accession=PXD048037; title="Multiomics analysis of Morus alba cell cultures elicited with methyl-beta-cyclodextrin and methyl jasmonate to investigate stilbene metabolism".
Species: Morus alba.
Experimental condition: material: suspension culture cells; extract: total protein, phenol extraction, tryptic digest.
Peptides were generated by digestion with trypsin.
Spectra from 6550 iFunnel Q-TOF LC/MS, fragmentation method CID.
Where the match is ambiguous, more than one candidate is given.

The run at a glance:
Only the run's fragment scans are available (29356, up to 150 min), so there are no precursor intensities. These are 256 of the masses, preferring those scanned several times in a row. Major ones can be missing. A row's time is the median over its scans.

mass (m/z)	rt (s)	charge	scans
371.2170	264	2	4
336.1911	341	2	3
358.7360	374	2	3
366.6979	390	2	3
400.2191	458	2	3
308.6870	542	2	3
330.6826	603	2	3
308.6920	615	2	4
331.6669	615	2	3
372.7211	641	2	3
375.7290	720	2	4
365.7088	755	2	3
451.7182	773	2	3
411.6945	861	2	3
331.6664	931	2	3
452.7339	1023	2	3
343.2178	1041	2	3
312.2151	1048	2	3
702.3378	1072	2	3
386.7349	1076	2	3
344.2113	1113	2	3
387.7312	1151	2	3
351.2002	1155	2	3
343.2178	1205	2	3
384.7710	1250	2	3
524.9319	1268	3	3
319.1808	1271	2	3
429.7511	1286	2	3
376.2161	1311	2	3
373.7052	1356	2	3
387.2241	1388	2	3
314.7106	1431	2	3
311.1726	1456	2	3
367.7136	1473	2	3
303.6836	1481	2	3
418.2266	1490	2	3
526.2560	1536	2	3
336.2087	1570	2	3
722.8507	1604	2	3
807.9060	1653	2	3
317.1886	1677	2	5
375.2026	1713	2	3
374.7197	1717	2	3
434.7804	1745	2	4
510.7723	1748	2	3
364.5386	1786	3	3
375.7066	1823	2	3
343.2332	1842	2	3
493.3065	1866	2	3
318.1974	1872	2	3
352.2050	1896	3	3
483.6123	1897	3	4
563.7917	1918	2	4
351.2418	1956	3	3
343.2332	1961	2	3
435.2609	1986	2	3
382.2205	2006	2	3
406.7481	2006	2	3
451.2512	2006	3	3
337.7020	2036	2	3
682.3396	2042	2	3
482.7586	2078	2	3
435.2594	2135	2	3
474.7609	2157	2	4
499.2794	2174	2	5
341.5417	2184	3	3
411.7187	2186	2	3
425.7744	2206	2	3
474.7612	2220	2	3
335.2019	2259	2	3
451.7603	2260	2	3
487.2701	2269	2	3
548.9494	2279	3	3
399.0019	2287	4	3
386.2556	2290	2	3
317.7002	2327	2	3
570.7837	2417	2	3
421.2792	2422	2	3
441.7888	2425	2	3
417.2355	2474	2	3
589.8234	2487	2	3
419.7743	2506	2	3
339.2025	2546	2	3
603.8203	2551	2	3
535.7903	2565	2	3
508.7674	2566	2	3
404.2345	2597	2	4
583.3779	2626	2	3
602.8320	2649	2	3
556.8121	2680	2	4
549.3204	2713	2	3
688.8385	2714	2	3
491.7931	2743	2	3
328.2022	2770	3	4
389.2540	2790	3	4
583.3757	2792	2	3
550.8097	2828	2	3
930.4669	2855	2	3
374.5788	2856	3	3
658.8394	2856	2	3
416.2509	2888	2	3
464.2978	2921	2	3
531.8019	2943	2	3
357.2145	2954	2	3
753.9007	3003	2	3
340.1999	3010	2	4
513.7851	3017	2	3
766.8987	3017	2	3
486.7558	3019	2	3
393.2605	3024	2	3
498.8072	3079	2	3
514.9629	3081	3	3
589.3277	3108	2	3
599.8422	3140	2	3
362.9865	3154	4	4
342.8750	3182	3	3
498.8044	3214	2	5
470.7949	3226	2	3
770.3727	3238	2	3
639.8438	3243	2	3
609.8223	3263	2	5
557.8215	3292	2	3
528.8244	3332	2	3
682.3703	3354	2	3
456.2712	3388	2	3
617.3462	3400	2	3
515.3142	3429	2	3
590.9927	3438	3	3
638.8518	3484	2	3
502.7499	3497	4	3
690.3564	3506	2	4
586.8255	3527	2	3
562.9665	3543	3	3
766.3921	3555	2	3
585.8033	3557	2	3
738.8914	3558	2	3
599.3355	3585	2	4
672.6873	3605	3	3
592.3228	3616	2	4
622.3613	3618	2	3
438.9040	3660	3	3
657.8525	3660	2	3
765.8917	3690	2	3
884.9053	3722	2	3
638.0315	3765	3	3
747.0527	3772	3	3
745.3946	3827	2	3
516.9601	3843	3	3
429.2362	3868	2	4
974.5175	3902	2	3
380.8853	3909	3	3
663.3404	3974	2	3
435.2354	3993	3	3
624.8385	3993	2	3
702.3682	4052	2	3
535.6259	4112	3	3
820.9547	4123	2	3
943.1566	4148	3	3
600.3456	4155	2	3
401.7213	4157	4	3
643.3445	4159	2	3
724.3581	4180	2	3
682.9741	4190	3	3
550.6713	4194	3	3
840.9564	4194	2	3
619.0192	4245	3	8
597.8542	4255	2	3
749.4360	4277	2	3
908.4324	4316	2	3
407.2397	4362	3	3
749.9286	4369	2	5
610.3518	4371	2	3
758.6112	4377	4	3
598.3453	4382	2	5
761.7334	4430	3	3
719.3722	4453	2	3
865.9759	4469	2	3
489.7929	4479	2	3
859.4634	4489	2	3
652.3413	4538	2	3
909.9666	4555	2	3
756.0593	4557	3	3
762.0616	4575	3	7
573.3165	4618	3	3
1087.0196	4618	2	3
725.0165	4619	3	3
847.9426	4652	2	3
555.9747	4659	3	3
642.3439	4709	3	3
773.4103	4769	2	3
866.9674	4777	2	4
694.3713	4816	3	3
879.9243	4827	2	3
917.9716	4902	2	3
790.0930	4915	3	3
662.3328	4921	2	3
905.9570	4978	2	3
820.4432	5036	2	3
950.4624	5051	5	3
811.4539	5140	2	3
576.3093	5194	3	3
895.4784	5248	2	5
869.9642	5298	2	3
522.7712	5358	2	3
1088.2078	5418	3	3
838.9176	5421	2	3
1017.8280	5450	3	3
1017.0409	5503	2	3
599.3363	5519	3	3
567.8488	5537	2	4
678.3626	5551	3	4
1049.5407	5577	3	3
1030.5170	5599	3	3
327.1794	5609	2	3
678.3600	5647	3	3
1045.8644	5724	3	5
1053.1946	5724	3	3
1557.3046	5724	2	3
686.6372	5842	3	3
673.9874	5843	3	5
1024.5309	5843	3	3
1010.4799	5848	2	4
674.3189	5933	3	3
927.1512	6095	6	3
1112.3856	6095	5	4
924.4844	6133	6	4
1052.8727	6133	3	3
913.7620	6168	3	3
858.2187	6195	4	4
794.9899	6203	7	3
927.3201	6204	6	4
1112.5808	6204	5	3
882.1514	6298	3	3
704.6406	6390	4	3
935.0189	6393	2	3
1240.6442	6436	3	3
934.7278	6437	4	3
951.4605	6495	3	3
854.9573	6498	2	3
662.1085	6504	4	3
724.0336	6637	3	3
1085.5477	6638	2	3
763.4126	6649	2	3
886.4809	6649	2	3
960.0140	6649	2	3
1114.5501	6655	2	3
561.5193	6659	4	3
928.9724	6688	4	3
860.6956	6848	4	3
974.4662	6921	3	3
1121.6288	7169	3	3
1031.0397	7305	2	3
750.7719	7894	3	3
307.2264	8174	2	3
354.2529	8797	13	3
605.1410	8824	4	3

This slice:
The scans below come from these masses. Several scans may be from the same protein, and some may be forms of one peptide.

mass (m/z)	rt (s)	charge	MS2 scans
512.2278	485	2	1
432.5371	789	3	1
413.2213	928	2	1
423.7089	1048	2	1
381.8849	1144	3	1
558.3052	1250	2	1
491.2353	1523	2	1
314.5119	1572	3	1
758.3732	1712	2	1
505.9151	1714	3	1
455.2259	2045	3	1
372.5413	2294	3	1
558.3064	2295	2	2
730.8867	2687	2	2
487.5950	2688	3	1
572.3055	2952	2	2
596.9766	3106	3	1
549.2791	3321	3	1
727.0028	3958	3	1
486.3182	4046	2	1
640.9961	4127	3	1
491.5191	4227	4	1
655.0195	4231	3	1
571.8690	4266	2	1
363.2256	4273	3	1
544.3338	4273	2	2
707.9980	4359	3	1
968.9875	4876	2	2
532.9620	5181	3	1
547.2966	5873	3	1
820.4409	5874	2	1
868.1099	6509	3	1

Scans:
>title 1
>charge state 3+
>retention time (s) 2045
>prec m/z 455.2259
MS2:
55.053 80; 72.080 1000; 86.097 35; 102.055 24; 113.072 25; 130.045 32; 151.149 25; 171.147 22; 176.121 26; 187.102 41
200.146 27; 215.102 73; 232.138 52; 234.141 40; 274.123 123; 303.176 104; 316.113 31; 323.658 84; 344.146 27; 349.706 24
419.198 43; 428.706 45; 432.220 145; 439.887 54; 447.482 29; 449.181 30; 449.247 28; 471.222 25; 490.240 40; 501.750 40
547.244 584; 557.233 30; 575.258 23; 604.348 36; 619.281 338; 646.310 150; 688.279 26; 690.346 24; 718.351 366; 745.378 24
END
Proposed sequence: RFDAEVVDEAGR
How sure: 0.99
Assignments:
immonium V 72.080
y5 547.244
b6 718.351
b5 619.281
y6 646.310
y4 432.220
y5++ 274.123
y3 303.176
y6++ 323.658
internal VD 215.102
y2 232.138
y8-H2O++ 428.706
b3 419.198
b4 490.240
internal DAE 316.113
internal VDE 344.146
immonium E 102.055
y7 745.378

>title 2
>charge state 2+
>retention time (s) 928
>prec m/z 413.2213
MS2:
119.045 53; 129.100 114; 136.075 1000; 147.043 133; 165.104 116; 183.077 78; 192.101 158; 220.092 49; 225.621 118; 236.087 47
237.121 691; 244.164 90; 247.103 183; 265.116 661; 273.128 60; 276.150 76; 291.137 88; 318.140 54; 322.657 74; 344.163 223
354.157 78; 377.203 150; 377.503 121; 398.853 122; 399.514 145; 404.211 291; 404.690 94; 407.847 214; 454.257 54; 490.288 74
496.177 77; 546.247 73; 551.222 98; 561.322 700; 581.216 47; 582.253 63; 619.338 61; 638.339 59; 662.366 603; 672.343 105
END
Proposed sequence: YTALSE[Methyl]K
How sure: 0.80
Lower-ranked matches: something unlisted 0.20
Assignments:
immonium Y 136.075
y5 561.322
a2 237.121
b2 265.116
y6 662.366
prec-H2O++ 404.211
b2-H2O 247.103
y3 377.203
y4 490.288
b3-H2O 318.140

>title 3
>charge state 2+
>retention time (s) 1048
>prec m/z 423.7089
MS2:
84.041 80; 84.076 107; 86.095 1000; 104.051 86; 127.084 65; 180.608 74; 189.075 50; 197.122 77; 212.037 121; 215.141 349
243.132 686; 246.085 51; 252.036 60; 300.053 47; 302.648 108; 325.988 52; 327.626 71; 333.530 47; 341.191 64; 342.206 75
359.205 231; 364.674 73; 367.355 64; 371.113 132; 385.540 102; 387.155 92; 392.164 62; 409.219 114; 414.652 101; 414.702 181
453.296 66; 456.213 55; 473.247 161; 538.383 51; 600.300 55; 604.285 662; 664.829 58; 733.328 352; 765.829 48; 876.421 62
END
Proposed sequence: LEMNPSR
How sure: 0.95
Assignments:
immonium L/I 86.095
b2 243.132
y5 604.285
y6 733.328
a2 215.141
y3 359.205
prec-H2O++ 414.702
y4 473.247
y5++ 302.648
immonium M 104.051
y3-H2O 341.191
y4-NH3 456.213

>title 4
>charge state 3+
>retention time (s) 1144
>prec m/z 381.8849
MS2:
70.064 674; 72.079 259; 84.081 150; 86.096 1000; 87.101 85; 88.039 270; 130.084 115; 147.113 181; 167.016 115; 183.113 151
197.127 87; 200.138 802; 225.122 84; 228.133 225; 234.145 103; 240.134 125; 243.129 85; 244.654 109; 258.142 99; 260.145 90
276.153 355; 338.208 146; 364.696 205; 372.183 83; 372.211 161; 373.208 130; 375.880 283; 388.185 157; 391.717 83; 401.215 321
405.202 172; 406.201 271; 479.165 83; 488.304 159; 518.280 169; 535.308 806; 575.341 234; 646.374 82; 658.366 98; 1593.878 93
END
Proposed sequence: KQSGPASVEIK
How sure: 0.90
Lower-ranked matches: KQSGPASVIEK 0.10
Two adjacent residues could be the other way round.
Assignments (best match):
immonium L/I 86.096
immonium P 70.064
b6-H2O++ 276.153
b4 401.215
prec-H2O+++ 375.880
immonium V 72.079
y5 575.341
y1 147.113
y3-NH3 372.211
y4 488.304
immonium K-NH3 84.081
b2-NH3 240.134
y1-NH3 130.084
y4++ 244.654
internal ASV 258.142
immonium L/I iso1 87.101
y8-H2O++ 391.717
y6 646.374

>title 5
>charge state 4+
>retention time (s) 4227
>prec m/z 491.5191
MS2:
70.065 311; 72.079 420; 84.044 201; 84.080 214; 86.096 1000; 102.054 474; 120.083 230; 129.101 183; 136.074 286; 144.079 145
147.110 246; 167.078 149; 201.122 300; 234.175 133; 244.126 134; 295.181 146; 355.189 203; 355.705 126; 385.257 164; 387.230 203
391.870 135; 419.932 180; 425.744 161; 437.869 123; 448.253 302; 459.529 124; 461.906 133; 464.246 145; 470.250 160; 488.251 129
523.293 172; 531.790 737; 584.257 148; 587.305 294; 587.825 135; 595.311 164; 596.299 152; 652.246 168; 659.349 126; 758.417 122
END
Proposed sequence: none found

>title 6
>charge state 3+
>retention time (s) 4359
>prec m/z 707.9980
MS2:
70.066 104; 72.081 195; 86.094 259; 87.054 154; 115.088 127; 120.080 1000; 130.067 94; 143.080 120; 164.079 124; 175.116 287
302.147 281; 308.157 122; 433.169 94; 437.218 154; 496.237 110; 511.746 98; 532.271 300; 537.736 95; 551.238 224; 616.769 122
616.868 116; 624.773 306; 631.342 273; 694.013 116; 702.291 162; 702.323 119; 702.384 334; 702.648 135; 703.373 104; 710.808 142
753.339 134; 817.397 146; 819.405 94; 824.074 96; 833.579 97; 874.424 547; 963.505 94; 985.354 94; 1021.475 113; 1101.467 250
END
Proposed sequence: AAAALHDCFSNFGDAVDEIR
How sure: 0.90
Assignments:
immonium F 120.080
y8 874.424
y6 702.384
b12++ 624.773
y4 532.271
y1 175.116
y5 631.342
immonium L/I 86.094
b11 1101.467
b11++ 551.238
immonium V 72.081
b14-NH3++ 702.291
immonium N 87.054
y7 817.397
b14++ 710.808
b8 753.339
a2 115.088
b2 143.080
prec-NH3+++ 702.323
y9 1021.475

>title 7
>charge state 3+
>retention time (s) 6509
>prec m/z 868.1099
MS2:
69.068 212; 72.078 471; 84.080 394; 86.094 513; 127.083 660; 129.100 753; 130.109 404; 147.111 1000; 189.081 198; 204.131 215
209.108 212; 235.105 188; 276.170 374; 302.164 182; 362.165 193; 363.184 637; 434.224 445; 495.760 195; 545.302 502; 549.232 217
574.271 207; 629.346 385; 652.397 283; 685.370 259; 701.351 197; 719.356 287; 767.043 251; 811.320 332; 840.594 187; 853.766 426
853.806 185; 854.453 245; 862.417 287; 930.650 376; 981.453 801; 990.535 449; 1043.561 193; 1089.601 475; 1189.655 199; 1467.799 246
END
Proposed sequence: LFKPFDELVVDFK[Carbamyl]DFDVAASEK
How sure: 0.40
Lower-ranked matches: something unlisted 0.60
Assignments:
y1 147.111
y9 981.453
y3 363.184
immonium L/I 86.094
b9++ 545.302
b9 1089.601
immonium V 72.078
b8 990.535
y4 434.224
immonium K-NH3 84.080
internal FK 276.170
prec-NH3+++ 862.417
y7 719.356
internal DFK[Carbamyl]D 549.232
y7-H2O 701.351
b8++ 495.760

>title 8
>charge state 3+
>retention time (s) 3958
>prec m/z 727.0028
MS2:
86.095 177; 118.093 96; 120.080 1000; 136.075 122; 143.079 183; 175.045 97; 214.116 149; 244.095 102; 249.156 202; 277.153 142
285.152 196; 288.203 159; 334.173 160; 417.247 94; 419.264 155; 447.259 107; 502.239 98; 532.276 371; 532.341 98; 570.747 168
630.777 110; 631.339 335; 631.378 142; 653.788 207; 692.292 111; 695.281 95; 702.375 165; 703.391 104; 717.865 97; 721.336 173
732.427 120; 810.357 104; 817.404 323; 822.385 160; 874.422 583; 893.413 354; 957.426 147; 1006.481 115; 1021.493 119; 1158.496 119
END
Relative to scan 6, the neutral mass is about 57.01 Da heavier. The peaks in common include that scan's b2, y4, y5, y6, y7, y8 and y9. Shifted by that mass: that scan's b8 to 810.357, b11 to 1158.496.
Proposed sequence: AAAALHDC[Carbamidomethyl]FSNFGDAVDEIR
How sure: 0.99
Assignments:
immonium F 120.080
y8 874.422
y4 532.276
y5 631.339
y7 817.404
b4 285.152
b2 143.079
immonium L/I 86.095
prec-NH3+++ 721.336
b11-H2O++ 570.747
y6 702.375
y2 288.203
b3 214.116
b9 957.426
y9 1021.493
b11 1158.496
b8 810.357
internal GDA 244.095
y9-H2O++ 502.239
y3 417.247
Probably co-isolated: YLGLLATGMTADAR, 2+, precursor 726.88. Ions: b2 277.153, b3 334.173, b4 447.259, b6 631.378, b7 732.427, y9 893.413

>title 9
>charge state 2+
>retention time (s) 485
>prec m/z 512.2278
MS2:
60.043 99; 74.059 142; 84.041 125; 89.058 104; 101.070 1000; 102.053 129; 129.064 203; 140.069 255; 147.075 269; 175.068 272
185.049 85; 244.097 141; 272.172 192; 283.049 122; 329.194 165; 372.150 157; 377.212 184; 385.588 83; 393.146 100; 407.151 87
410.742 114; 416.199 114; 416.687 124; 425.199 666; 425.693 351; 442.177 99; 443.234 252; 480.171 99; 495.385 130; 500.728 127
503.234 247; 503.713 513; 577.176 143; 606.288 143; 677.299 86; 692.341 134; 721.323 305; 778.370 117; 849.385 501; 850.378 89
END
Proposed sequence: SSQDYNGPR
How sure: 0.99
Assignments:
immonium Q 101.070
y7++ 425.199
prec-NH3++ 503.713
y7 849.385
y6 721.323
b2 175.068
a2 147.075
y4 443.234
y2 272.172
y3 329.194
y5 606.288
y7-NH3++ 416.687
a1 60.043

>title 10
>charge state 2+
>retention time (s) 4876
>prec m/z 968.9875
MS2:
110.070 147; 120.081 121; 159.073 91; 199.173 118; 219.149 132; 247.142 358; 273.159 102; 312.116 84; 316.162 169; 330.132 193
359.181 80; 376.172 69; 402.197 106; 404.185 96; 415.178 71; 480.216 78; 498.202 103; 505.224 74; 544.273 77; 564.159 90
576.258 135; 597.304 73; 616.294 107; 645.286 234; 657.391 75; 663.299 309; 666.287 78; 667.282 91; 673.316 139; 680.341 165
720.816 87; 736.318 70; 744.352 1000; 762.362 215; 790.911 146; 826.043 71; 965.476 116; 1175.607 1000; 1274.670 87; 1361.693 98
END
Proposed sequence: FVED[Methyl]ASVPIVTVFDNDR
How sure: 0.55
Lower-ranked matches: FVE[Methyl]DASVPIVTVFDNDR 0.35
These differ only in where the modification sits.
Assignments (best match):
b7-H2O 744.352
y10 1175.607
b2 247.142
b6 663.299
b6-H2O 645.286
b7 762.362
b5 576.258
a2 219.149
immonium F 120.081
y8 965.476
y12 1361.693
y3 404.185
y11 1274.670
y5 666.287
internal PIVTVF 657.391
b4 505.224

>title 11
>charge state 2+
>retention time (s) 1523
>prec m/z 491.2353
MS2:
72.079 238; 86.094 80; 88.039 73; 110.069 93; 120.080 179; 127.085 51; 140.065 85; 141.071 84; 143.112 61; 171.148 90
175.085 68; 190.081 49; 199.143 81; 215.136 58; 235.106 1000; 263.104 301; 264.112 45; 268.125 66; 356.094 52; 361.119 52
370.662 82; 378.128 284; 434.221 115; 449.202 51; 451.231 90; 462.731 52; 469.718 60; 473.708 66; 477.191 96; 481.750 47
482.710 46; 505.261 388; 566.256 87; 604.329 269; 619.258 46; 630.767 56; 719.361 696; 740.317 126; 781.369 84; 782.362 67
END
Proposed sequence: DFDVAASEK
How sure: 0.90
Assignments:
a2 235.106
y7 719.361
y5 505.261
b2 263.104
b3 378.128
y6 604.329
immonium V 72.079
immonium F 120.080
y4 434.221
b4 477.191
a1 88.039
a4 449.202
prec-NH3++ 482.710

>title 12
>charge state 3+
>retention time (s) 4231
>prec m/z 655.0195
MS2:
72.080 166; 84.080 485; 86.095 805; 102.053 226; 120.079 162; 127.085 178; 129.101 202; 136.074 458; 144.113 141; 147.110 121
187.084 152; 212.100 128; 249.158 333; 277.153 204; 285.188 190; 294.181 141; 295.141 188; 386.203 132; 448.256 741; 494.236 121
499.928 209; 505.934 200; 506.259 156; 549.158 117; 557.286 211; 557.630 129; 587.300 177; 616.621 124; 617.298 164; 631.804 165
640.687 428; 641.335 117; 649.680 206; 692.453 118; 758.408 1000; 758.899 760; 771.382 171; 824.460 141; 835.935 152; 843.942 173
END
Proposed sequence: unknown

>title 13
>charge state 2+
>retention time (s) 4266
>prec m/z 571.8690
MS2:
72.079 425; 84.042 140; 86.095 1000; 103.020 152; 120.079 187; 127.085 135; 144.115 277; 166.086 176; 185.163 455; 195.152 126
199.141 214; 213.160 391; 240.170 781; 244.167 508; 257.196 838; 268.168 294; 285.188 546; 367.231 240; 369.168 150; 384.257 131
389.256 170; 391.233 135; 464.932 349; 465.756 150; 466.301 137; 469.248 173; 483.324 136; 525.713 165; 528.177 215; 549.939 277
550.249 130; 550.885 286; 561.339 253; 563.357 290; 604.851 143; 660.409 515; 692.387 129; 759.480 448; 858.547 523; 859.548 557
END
Proposed sequence: K[Carbamyl]IVVVGIFPK
How sure: 0.90
Assignments:
immonium L/I 86.095
a2 257.196
y8 iso1 859.548
b2 285.188
y8 858.547
y6 660.409
y2 244.167
y7 759.480
immonium V 72.079
internal IV 213.160
b2-NH3 268.168
prec-NH3++ 563.357
a1 144.115
y5 561.339
b3-NH3 367.231
immonium F 120.079
b4-NH3 466.301
b4 483.324
y3 391.233
b3 384.257

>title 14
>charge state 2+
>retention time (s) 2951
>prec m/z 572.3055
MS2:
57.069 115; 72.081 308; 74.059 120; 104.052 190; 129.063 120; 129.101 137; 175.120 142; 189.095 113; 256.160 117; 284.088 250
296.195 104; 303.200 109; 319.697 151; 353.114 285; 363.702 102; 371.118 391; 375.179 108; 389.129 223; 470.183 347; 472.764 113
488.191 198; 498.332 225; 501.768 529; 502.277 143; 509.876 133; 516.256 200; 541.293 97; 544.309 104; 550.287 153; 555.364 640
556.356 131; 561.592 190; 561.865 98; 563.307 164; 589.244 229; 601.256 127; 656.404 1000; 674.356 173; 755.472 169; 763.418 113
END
Proposed sequence: [Formyl]-GESSVTGPLIR
How sure: 0.85
Lower-ranked matches: something unlisted 0.15
Assignments:
y6 656.404
y5 555.364
b4-H2O 371.118
b5-H2O 470.183
immonium V 72.081
b3-H2O 284.088
b6 589.244
y4 498.332
b4 389.129
b5 488.191
y7 755.472
prec-H2O++ 563.307
y6-H2O++ 319.697
y1 175.120
immonium T 74.059

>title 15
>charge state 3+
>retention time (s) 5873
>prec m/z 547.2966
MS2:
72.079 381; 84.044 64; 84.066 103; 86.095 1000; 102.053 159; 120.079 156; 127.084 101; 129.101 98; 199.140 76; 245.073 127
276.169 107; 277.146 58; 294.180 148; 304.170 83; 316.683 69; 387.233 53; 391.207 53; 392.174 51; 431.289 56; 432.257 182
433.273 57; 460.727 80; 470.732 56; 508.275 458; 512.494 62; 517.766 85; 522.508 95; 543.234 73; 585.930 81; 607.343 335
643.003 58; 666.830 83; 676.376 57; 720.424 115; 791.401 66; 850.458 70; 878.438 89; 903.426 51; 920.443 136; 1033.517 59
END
Proposed sequence: [Carbamyl]-LFKPFDELVVDFK
How sure: 0.75
Lower-ranked matches: LFK[Carbamyl]PFDELVVDFK 0.10; something unlisted 0.15
These differ only in where the modification sits.
Assignments (best match):
immonium L/I 86.095
y4 508.275
immonium V 72.079
y5 607.343
b3 432.257
immonium E 102.053
immonium F 120.079
y2 294.180
b7 920.443
internal DE 245.073
y6 720.424
a2 276.169
a1 129.101
y5++ 304.170
b7++ 460.727
b6 791.401
immonium E-H2O 84.044
b8 1033.517
b5 676.376
b7-NH3 903.426
y3-NH3 392.174

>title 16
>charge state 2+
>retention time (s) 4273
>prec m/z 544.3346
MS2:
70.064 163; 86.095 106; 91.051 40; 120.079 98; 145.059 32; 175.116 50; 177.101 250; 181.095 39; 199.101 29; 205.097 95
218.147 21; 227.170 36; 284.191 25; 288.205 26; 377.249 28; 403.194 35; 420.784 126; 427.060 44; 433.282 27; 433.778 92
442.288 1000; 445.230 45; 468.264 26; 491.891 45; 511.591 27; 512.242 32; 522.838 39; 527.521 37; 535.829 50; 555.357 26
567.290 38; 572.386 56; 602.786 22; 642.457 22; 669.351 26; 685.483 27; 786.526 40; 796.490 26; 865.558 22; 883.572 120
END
Proposed sequence: GFPTIK[Carbamyl]ILR
How sure: 0.90
Assignments:
y7++ 442.288
a2 177.101
immonium P 70.064
y7 883.572
immonium L/I 86.095
immonium F 120.079
b2 205.097
y7-NH3++ 433.778
y4 572.386
y1 175.116
prec-NH3++ 535.829
y6 786.526
b4 403.194
y7-H2O++ 433.282
y5 685.483
y4-NH3 555.357
y2 288.205
y7-H2O 865.558

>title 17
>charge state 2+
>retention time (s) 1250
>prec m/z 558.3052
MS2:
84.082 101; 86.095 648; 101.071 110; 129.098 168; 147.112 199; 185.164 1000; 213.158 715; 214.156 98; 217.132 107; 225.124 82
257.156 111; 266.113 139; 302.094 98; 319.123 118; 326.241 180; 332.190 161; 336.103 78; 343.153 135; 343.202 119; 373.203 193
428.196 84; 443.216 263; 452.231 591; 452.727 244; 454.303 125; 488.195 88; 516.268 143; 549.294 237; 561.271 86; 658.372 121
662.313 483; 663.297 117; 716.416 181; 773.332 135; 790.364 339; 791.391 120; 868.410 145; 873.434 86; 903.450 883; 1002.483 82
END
Proposed sequence: IVIQTNDGQK
How sure: 0.99
Assignments:
a2 185.164
y8 903.450
b2 213.158
immonium L/I 86.095
y8++ 452.231
y6 662.313
y7 790.364
y8-H2O++ 443.216
prec-H2O++ 549.294
y1 147.112
b3 326.241
y3 332.190
y7-NH3 773.332
b4 454.303
immonium Q 101.071
y5 561.271

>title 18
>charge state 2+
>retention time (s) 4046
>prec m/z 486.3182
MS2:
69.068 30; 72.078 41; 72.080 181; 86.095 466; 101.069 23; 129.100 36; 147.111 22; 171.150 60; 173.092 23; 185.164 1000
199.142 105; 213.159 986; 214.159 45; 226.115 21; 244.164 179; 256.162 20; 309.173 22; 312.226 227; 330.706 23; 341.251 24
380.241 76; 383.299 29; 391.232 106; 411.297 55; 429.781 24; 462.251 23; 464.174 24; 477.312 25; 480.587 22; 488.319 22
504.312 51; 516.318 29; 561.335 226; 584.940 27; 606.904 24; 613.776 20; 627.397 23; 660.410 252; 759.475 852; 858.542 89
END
Against scan 13, this peptide measures about 171.10 Da lighter. Shared peaks include scan 13's y2, y3, y5, y6, y7 and y8. Shifted by that mass: scan 13's b3 to 213.159 (b2 here), b4 to 312.226 (b3 here).
Proposed sequence: IVVVGIFPK
How sure: 0.99
Assignments:
a2 185.164
b2 213.159
y7 759.475
immonium L/I 86.095
y6 660.410
b3 312.226
y5 561.335
immonium V 72.080
y2 244.164
y3 391.232
internal VV 199.142
y8 858.542
y7++ 380.241
internal VV-CO 171.150
b4 411.297
y4 504.312
y1-H2O 129.100
a4 383.299
prec-H2O++ 477.312
y8++ 429.781
y6++ 330.706
y1 147.111
internal VVG 256.162

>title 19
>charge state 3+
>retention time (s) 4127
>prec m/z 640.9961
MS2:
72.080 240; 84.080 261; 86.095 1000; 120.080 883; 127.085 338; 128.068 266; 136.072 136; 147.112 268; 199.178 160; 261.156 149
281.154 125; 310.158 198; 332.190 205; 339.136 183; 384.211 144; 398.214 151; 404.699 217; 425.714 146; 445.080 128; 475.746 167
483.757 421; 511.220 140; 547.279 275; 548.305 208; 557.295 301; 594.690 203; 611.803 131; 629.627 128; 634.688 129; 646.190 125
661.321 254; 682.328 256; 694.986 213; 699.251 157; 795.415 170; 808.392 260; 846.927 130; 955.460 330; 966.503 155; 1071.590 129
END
Proposed sequence: SNHPFVIK[Carbamyl]FFNSQNAK
How sure: 0.90
Assignments:
immonium L/I 86.095
immonium F 120.080
b8++ 483.757
y8 955.460
b9++ 557.295
y5 547.279
y1 147.112
immonium K-NH3 84.080
y7 808.392
b6 682.328
y6 661.321
immonium V 72.080
y7++ 404.699
y3 332.190
b3 339.136
b7 795.415
b8 966.503
b7++ 398.214
y10-NH3++ 611.803

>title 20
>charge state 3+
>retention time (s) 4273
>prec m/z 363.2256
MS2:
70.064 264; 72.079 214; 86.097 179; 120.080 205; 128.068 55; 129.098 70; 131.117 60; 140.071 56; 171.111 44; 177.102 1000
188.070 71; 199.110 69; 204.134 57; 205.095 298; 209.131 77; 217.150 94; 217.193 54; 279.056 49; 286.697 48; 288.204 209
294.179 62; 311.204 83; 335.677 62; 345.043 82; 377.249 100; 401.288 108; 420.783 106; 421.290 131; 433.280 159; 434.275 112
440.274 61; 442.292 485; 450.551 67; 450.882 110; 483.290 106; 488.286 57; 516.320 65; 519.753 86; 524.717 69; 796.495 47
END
Same neutral mass as scan 16, in a different charge state and at about the same time. The peaks in common include scan 16's b2, y2 and y7++.
Proposed sequence: GFPTIK[Carbamyl]ILR
How sure: 0.90
Assignments:
a2 177.102
y7++ 442.292
b2 205.095
immonium P 70.064
y2 288.204
immonium F 120.080
immonium L/I 86.097
y7-H2O++ 433.280
y3 401.288
internal PTIK[Carbamyl] 483.290
b6-NH3++ 335.677
y4++ 286.697

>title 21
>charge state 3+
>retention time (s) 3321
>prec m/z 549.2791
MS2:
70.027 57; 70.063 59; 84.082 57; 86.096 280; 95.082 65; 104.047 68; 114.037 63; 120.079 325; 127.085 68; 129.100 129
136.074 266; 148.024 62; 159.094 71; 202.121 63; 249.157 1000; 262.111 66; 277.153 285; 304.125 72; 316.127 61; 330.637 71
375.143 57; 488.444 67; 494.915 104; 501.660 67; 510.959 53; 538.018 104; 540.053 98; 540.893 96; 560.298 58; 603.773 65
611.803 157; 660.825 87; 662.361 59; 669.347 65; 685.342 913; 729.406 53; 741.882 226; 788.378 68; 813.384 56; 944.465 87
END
Proposed sequence: YIFNFNSNEELKK
How sure: 0.90
Assignments:
a2 249.157
b5 685.342
immonium F 120.079
b2 277.153
immonium L/I 86.096
immonium Y 136.074
y12++ 741.882
y10++ 611.803
y8-NH3 944.465
internal NSN 316.127
immonium K-NH3 84.082

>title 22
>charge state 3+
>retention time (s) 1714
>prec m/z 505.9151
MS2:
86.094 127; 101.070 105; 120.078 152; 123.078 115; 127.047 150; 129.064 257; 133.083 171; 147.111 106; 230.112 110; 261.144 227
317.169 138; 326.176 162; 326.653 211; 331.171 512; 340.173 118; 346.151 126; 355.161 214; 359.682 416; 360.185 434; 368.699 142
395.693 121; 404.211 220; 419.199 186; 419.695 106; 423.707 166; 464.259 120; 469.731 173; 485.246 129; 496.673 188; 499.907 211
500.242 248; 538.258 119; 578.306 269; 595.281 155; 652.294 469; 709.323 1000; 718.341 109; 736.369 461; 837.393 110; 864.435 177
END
Proposed sequence: HLNVGGTGAGGGESFR
How sure: 0.99
Assignments:
y7 709.323
b7-H2O++ 331.171
y6 652.294
b8 736.369
b8-H2O++ 359.682
b6 578.306
internal GA 129.064
prec-NH3+++ 500.242
b5++ 261.144
b9++ 404.211
y7++ 355.161
y6++ 326.653
prec-H2O+++ 499.907
y9++ 419.199
b10 864.435
b10-H2O++ 423.707
y5 595.281
immonium L/I 86.094
b9-NH3++ 395.693
b4 464.259
y4 538.258
y9 837.393
internal TGA 230.112
internal GA-CO 101.070

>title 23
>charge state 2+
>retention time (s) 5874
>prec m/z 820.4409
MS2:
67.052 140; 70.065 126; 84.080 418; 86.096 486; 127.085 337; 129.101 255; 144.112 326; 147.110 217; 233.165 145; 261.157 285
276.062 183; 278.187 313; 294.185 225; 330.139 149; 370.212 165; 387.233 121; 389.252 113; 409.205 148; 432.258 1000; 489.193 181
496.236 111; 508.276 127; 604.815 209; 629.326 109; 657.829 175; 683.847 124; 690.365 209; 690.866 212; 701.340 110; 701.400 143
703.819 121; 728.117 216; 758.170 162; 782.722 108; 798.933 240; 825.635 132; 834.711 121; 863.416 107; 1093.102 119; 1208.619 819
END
Proposed sequence: LFK[Carbamyl]PFDELVVDFK
How sure: 0.40
Lower-ranked matches: something unlisted 0.60
Assignments:
b3 432.258
y10 1208.619
immonium L/I 86.096
immonium K-NH3 84.080
b2 261.157
y1-H2O 129.101
y2 294.185
y11++ iso1 690.866
y10++ 604.815
y11++ 690.365
y3 409.205
a2 233.165
y4 508.276
immonium P 70.065

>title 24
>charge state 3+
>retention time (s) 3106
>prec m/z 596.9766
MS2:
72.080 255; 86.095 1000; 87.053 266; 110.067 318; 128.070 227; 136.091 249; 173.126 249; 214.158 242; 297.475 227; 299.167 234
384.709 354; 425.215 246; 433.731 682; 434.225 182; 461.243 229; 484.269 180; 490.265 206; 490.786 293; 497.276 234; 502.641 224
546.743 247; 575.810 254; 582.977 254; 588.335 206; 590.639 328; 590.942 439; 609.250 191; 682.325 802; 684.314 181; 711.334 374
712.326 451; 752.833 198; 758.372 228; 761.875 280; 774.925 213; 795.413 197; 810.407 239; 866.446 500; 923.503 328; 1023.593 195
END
Proposed sequence: K[Carbamyl]HTSNALALVNSYAEK
How sure: 0.30
Lower-ranked matches: [Carbamyl]-KHTSNALALVNSYAEK 0.05; something unlisted 0.65
These differ only in where the modification sits.
Assignments (best match):
immonium L/I 86.095
b6 682.325
b8++ 433.731
b8 866.446
y6 711.334
immonium V 72.080
b8-NH3++ 425.215
y7 810.407
b9++ 490.265
b7 795.413

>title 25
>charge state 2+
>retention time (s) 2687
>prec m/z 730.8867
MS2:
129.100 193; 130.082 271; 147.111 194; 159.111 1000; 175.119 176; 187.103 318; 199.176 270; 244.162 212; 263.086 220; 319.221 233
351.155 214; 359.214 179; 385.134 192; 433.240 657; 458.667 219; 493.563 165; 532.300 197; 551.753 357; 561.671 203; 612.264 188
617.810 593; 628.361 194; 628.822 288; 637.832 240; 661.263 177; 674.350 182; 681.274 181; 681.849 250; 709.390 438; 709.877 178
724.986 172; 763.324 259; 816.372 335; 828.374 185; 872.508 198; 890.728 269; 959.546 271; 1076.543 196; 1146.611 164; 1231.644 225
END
Proposed sequence: SVEDASNLIVDK[Carbamyl]K
How sure: 0.85
Lower-ranked matches: something unlisted 0.15
Assignments:
a2 159.111
y3 433.240
b8 816.372
b2 187.103
y11-H2O++ 628.822
y8 959.546
y11++ 637.832
y7 872.508
y4 532.300
y5-NH3 628.361
y1 147.111
y1-H2O 129.100

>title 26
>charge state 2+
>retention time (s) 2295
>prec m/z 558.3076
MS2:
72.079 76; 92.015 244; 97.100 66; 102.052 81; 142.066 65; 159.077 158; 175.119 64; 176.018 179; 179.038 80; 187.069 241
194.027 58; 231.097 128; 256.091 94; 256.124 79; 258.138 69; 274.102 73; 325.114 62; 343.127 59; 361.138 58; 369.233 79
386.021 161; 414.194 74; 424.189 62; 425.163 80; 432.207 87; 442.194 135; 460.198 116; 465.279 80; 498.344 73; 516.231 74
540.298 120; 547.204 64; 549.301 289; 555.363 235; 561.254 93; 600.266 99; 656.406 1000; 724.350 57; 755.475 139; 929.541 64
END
Relative to scan 14, the neutral mass is about 28.00 Da lighter. Shared peaks include that scan's y1, y4, y5, y6 and y7. Shifted by that mass: that scan's b4 to 361.138, b5 to 460.198, b6 to 561.254.
Proposed sequence: GESSVTGPLIR
How sure: 0.99
Assignments:
y6 656.406
prec-H2O++ 549.301
b2 187.069
y5 555.363
a2 159.077
y7 755.475
b5-H2O 442.194
b5 460.198
b7-H2O 600.266
b3-H2O 256.091
b6 561.254
a5 432.207
y9++ 465.279
y7-H2O++ 369.233
immonium V 72.079
b3 274.102
y4 498.344
y1 175.119
y9 929.541
b4-H2O 343.127
b4 361.138

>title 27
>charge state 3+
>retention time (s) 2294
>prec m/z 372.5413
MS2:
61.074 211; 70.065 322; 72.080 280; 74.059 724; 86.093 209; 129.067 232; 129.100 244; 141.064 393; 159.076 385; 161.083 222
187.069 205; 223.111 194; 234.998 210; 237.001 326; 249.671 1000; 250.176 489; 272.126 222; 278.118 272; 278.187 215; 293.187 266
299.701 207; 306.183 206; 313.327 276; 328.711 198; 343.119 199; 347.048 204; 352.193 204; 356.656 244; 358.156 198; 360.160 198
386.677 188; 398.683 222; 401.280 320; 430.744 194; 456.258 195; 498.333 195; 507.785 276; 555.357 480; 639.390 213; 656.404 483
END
Same neutral mass as scan 26, in a different charge state and at about the same time. Shared peaks include that scan's b2, y4, y5 and y6.
Proposed sequence: GESSVTGPLIR
How sure: 0.99
Assignments:
y4++ 249.671
immonium T 74.059
y6 656.404
y5 555.357
a2 159.076
immonium P 70.065
y3 401.280
immonium V 72.080
y5++ 278.187
y6-NH3 639.390
immonium L/I 86.093
b2 187.069
b4-H2O 343.119
y6++ 328.711
y9-H2O++ 456.258
y4 498.333

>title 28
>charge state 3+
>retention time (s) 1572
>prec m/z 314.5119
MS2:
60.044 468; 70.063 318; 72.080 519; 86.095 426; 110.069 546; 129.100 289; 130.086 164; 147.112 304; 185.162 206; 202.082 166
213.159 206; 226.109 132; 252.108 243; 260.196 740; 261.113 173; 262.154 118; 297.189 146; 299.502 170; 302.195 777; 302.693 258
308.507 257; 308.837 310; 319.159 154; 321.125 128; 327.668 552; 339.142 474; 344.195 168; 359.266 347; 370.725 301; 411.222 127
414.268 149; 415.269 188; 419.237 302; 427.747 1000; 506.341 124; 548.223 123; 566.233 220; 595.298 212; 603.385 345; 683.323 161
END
Proposed sequence: SNHPFVIK
How sure: 0.99
Assignments:
y7++ 427.747
y5++ 302.195
y2 260.196
immonium H 110.069
immonium V 72.080
b3 339.142
a1 60.044
immonium L/I 86.095
y3 359.266
y5 603.385
immonium P 70.063
prec-NH3+++ 308.837
y1 147.112
y7-NH3++ 419.237
y6++ 370.725
prec-H2O+++ 308.507
internal NH 252.108
b5-NH3 566.233
internal VI 213.159
internal PFV 344.195
b2 202.082
y1-NH3 130.086

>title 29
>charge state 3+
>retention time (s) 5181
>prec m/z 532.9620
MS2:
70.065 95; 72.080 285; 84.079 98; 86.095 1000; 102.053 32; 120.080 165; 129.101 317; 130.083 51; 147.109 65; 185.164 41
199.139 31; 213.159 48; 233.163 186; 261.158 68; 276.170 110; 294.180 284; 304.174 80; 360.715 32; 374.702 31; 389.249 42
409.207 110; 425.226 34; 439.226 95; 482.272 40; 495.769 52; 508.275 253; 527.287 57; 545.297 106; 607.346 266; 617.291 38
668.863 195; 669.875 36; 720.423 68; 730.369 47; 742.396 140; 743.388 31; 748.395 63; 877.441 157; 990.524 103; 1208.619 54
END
Proposed sequence: LFKPFDELVVDFK
How sure: 0.99
Assignments:
immonium L/I 86.095
y1-H2O 129.101
immonium V 72.080
y2 294.180
y5 607.346
y4 508.275
y11++ 668.863
a2 233.163
immonium F 120.080
b7 877.441
y12++ 742.396
y3 409.207
y2-H2O 276.170
b9++ 545.297
b8 990.524
immonium K-NH3 84.079
b7++ 439.226
immonium P 70.065
y5++ 304.174
b2 261.158
y6 720.423
b6 748.395
prec-NH3+++ 527.287
y10 1208.619
b8++ 495.769
internal LV 213.159
b3 389.249
internal LV-CO 185.164
immonium E 102.053
y6++ 360.715
b6++ 374.702

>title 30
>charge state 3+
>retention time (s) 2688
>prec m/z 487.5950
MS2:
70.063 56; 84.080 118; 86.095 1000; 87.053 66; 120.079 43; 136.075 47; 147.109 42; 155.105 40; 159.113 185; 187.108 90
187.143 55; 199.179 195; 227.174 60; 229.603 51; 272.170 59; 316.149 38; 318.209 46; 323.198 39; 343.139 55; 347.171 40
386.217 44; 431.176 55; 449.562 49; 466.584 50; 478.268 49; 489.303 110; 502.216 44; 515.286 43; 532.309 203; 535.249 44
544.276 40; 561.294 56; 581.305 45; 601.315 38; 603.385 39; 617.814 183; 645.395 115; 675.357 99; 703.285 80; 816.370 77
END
The same neutral mass as scan 25, in a different charge state and at about the same time. The peaks in common include scan 25's b2, b8 and y4.
Proposed sequence: SVEDASNLIVDK[Carbamyl]K
How sure: 0.75
Lower-ranked matches: SVEDASNLIVDKK[Carbamyl] 0.10
These differ only in where the modification sits.
Assignments (best match):
immonium L/I 86.095
y4 532.309
internal LI-CO 199.179
a2 159.113
immonium K-NH3 84.080
y5 645.395
b2 187.108
b7 703.285
b8 816.370
internal LI 227.174
b4 431.176
y2 318.209
b5 502.216
y4-NH3 515.286
y5++ 323.198
b3 316.149

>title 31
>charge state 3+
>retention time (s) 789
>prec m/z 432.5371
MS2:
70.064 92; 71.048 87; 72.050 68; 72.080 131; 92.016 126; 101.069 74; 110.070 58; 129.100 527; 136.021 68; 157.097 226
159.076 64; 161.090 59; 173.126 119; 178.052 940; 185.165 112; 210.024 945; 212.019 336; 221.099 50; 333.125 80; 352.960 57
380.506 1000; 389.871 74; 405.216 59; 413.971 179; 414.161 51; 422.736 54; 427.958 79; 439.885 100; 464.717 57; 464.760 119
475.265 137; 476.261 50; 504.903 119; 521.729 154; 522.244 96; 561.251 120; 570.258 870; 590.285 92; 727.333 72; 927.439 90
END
Proposed sequence: GVPDAEHDATQR
How sure: 0.99
Assignments:
y10+++ 380.506
y10++ 570.258
b2 157.097
y9++ 521.729
y4 475.265
immonium V 72.080
b11++ 561.251
y5 590.285
immonium P 70.064
y8 927.439
immonium H 110.070

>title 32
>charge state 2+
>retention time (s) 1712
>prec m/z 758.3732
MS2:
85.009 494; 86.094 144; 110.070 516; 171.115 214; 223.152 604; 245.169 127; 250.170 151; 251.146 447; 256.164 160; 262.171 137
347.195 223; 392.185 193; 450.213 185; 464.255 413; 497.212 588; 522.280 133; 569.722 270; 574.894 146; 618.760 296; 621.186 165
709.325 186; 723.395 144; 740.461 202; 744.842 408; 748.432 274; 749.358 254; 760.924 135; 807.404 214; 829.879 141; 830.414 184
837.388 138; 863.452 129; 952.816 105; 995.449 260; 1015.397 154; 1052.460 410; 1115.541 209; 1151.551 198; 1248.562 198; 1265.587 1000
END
The same neutral mass as scan 22, at another charge and at about the same time. The peaks in common include that scan's b4, y7 and y9.
Proposed sequence: HLNVGGTGAGGGESFR
How sure: 0.90
Assignments:
y14 1265.587
a2 223.152
immonium H 110.070
b2 251.146
b4 464.255
y12 1052.460
y11 995.449
prec-H2O++ 749.358
b9 807.404
y14-NH3 1248.562
y13 1151.551
y3-NH3 392.185
y7 709.325
immonium L/I 86.094
y9 837.388

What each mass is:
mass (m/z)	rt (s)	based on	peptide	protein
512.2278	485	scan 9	SSQDYNGPR	Protein disulfide-isomerase (W9R743)
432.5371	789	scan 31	GVPDAEHDATQR	Stress up-regulated Nod 19 protein (W9RZ49)
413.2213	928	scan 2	YTALSE[Methyl]K (uncertain)	Protein disulfide-isomerase (W9R743), if the peptide is right
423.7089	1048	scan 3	LEMNPSR	NADH:ubiquinone oxidoreductase intermediate-associated protein 30 domain-containing protein (W9RRQ8)
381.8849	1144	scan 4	KQSGPASVEIK	Protein disulfide-isomerase (W9R743)
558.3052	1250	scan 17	IVIQTNDGQK	Protein disulfide-isomerase (W9R743)
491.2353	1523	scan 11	DFDVAASEK	Protein disulfide-isomerase (W9R743)
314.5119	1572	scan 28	SNHPFVIK	Protein disulfide-isomerase (W9R743)
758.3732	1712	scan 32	HLNVGGTGAGGGESFR	21 kDa protein (W9RGV6)
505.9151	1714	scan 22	HLNVGGTGAGGGESFR	21 kDa protein (W9RGV6)
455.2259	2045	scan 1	RFDAEVVDEAGR	Stress up-regulated Nod 19 protein (W9RZ49)
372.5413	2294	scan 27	GESSVTGPLIR	Protein disulfide-isomerase (W9R743)
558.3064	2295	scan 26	GESSVTGPLIR	Protein disulfide-isomerase (W9R743)
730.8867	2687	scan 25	SVEDASNLIVDK[Carbamyl]K	Protein disulfide-isomerase (W9R743)
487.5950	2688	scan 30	SVEDASNLIVDK[Carbamyl]K (site uncertain)	Protein disulfide-isomerase (W9R743)
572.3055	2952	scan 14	[Formyl]-GESSVTGPLIR	Protein disulfide-isomerase (W9R743)
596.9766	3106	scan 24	K[Carbamyl]HTSNALALVNSYAEK (only a guess)	21 kDa protein (W9RGV6), if the peptide is right
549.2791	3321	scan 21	YIFNFNSNEELKK	NADH:ubiquinone oxidoreductase intermediate-associated protein 30 domain-containing protein (W9RRQ8)
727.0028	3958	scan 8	AAAALHDC[Carbamidomethyl]FSNFGDAVDEIR	21 kDa protein (W9RGV6)
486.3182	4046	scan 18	IVVVGIFPK	Protein disulfide-isomerase (W9R743)
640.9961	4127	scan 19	SNHPFVIK[Carbamyl]FFNSQNAK	Protein disulfide-isomerase (W9R743)
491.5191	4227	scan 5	unknown	-
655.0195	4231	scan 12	unknown	-
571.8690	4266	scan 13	K[Carbamyl]IVVVGIFPK	Protein disulfide-isomerase (W9R743)
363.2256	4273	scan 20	GFPTIK[Carbamyl]ILR	Protein disulfide-isomerase (W9R743)
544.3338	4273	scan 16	GFPTIK[Carbamyl]ILR	Protein disulfide-isomerase (W9R743)
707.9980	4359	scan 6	AAAALHDCFSNFGDAVDEIR	21 kDa protein (W9RGV6)
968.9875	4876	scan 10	FVED[Methyl]ASVPIVTVFDNDR (site uncertain)	Protein disulfide-isomerase (W9R743)
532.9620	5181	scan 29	LFKPFDELVVDFK	Protein disulfide-isomerase (W9R743)
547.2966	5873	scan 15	[Carbamyl]-LFKPFDELVVDFK (uncertain)	Protein disulfide-isomerase (W9R743), if the peptide is right
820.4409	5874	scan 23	LFK[Carbamyl]PFDELVVDFK (only a guess)	Protein disulfide-isomerase (W9R743), if the peptide is right
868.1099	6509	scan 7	LFKPFDELVVDFK[Carbamyl]DFDVAASEK (only a guess)	Protein disulfide-isomerase (W9R743), if the peptide is right

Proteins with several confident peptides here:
- Scans 1 and 31: 2 peptides of Stress up-regulated Nod 19 protein (L484_011611, W9RZ49, Morus notabilis). These scans cover residues 71-82 and 104-115 of its 420 residues.
- Scans 3 and 21: 2 peptides of NADH:ubiquinone oxidoreductase intermediate-associated protein 30 domain-containing protein (L484_007120, W9RRQ8, Morus notabilis). These scans cover residues 108-120 and 257-263 of its 300 residues.
- Scans 4, 9, 10, 11, 13, 14, 16, 17, 18, 19, 20, 25, 26, 27, 28, 29 and 30: 13 peptides of Protein disulfide-isomerase (L484_013361, W9R743, Morus notabilis). These scans cover residues 105-113, 118-126, 137-169, 203-268 and 326-335 of its 502 residues. Scans 2, 7, 15 and 23 may belong here too.
- Scans 6, 8, 22 and 32: 2 peptides of 21 kDa protein (L484_011998, W9RGV6, Morus notabilis). These scans cover residues 111-130 and 138-153 of its 216 residues. Scan 24 may belong here too.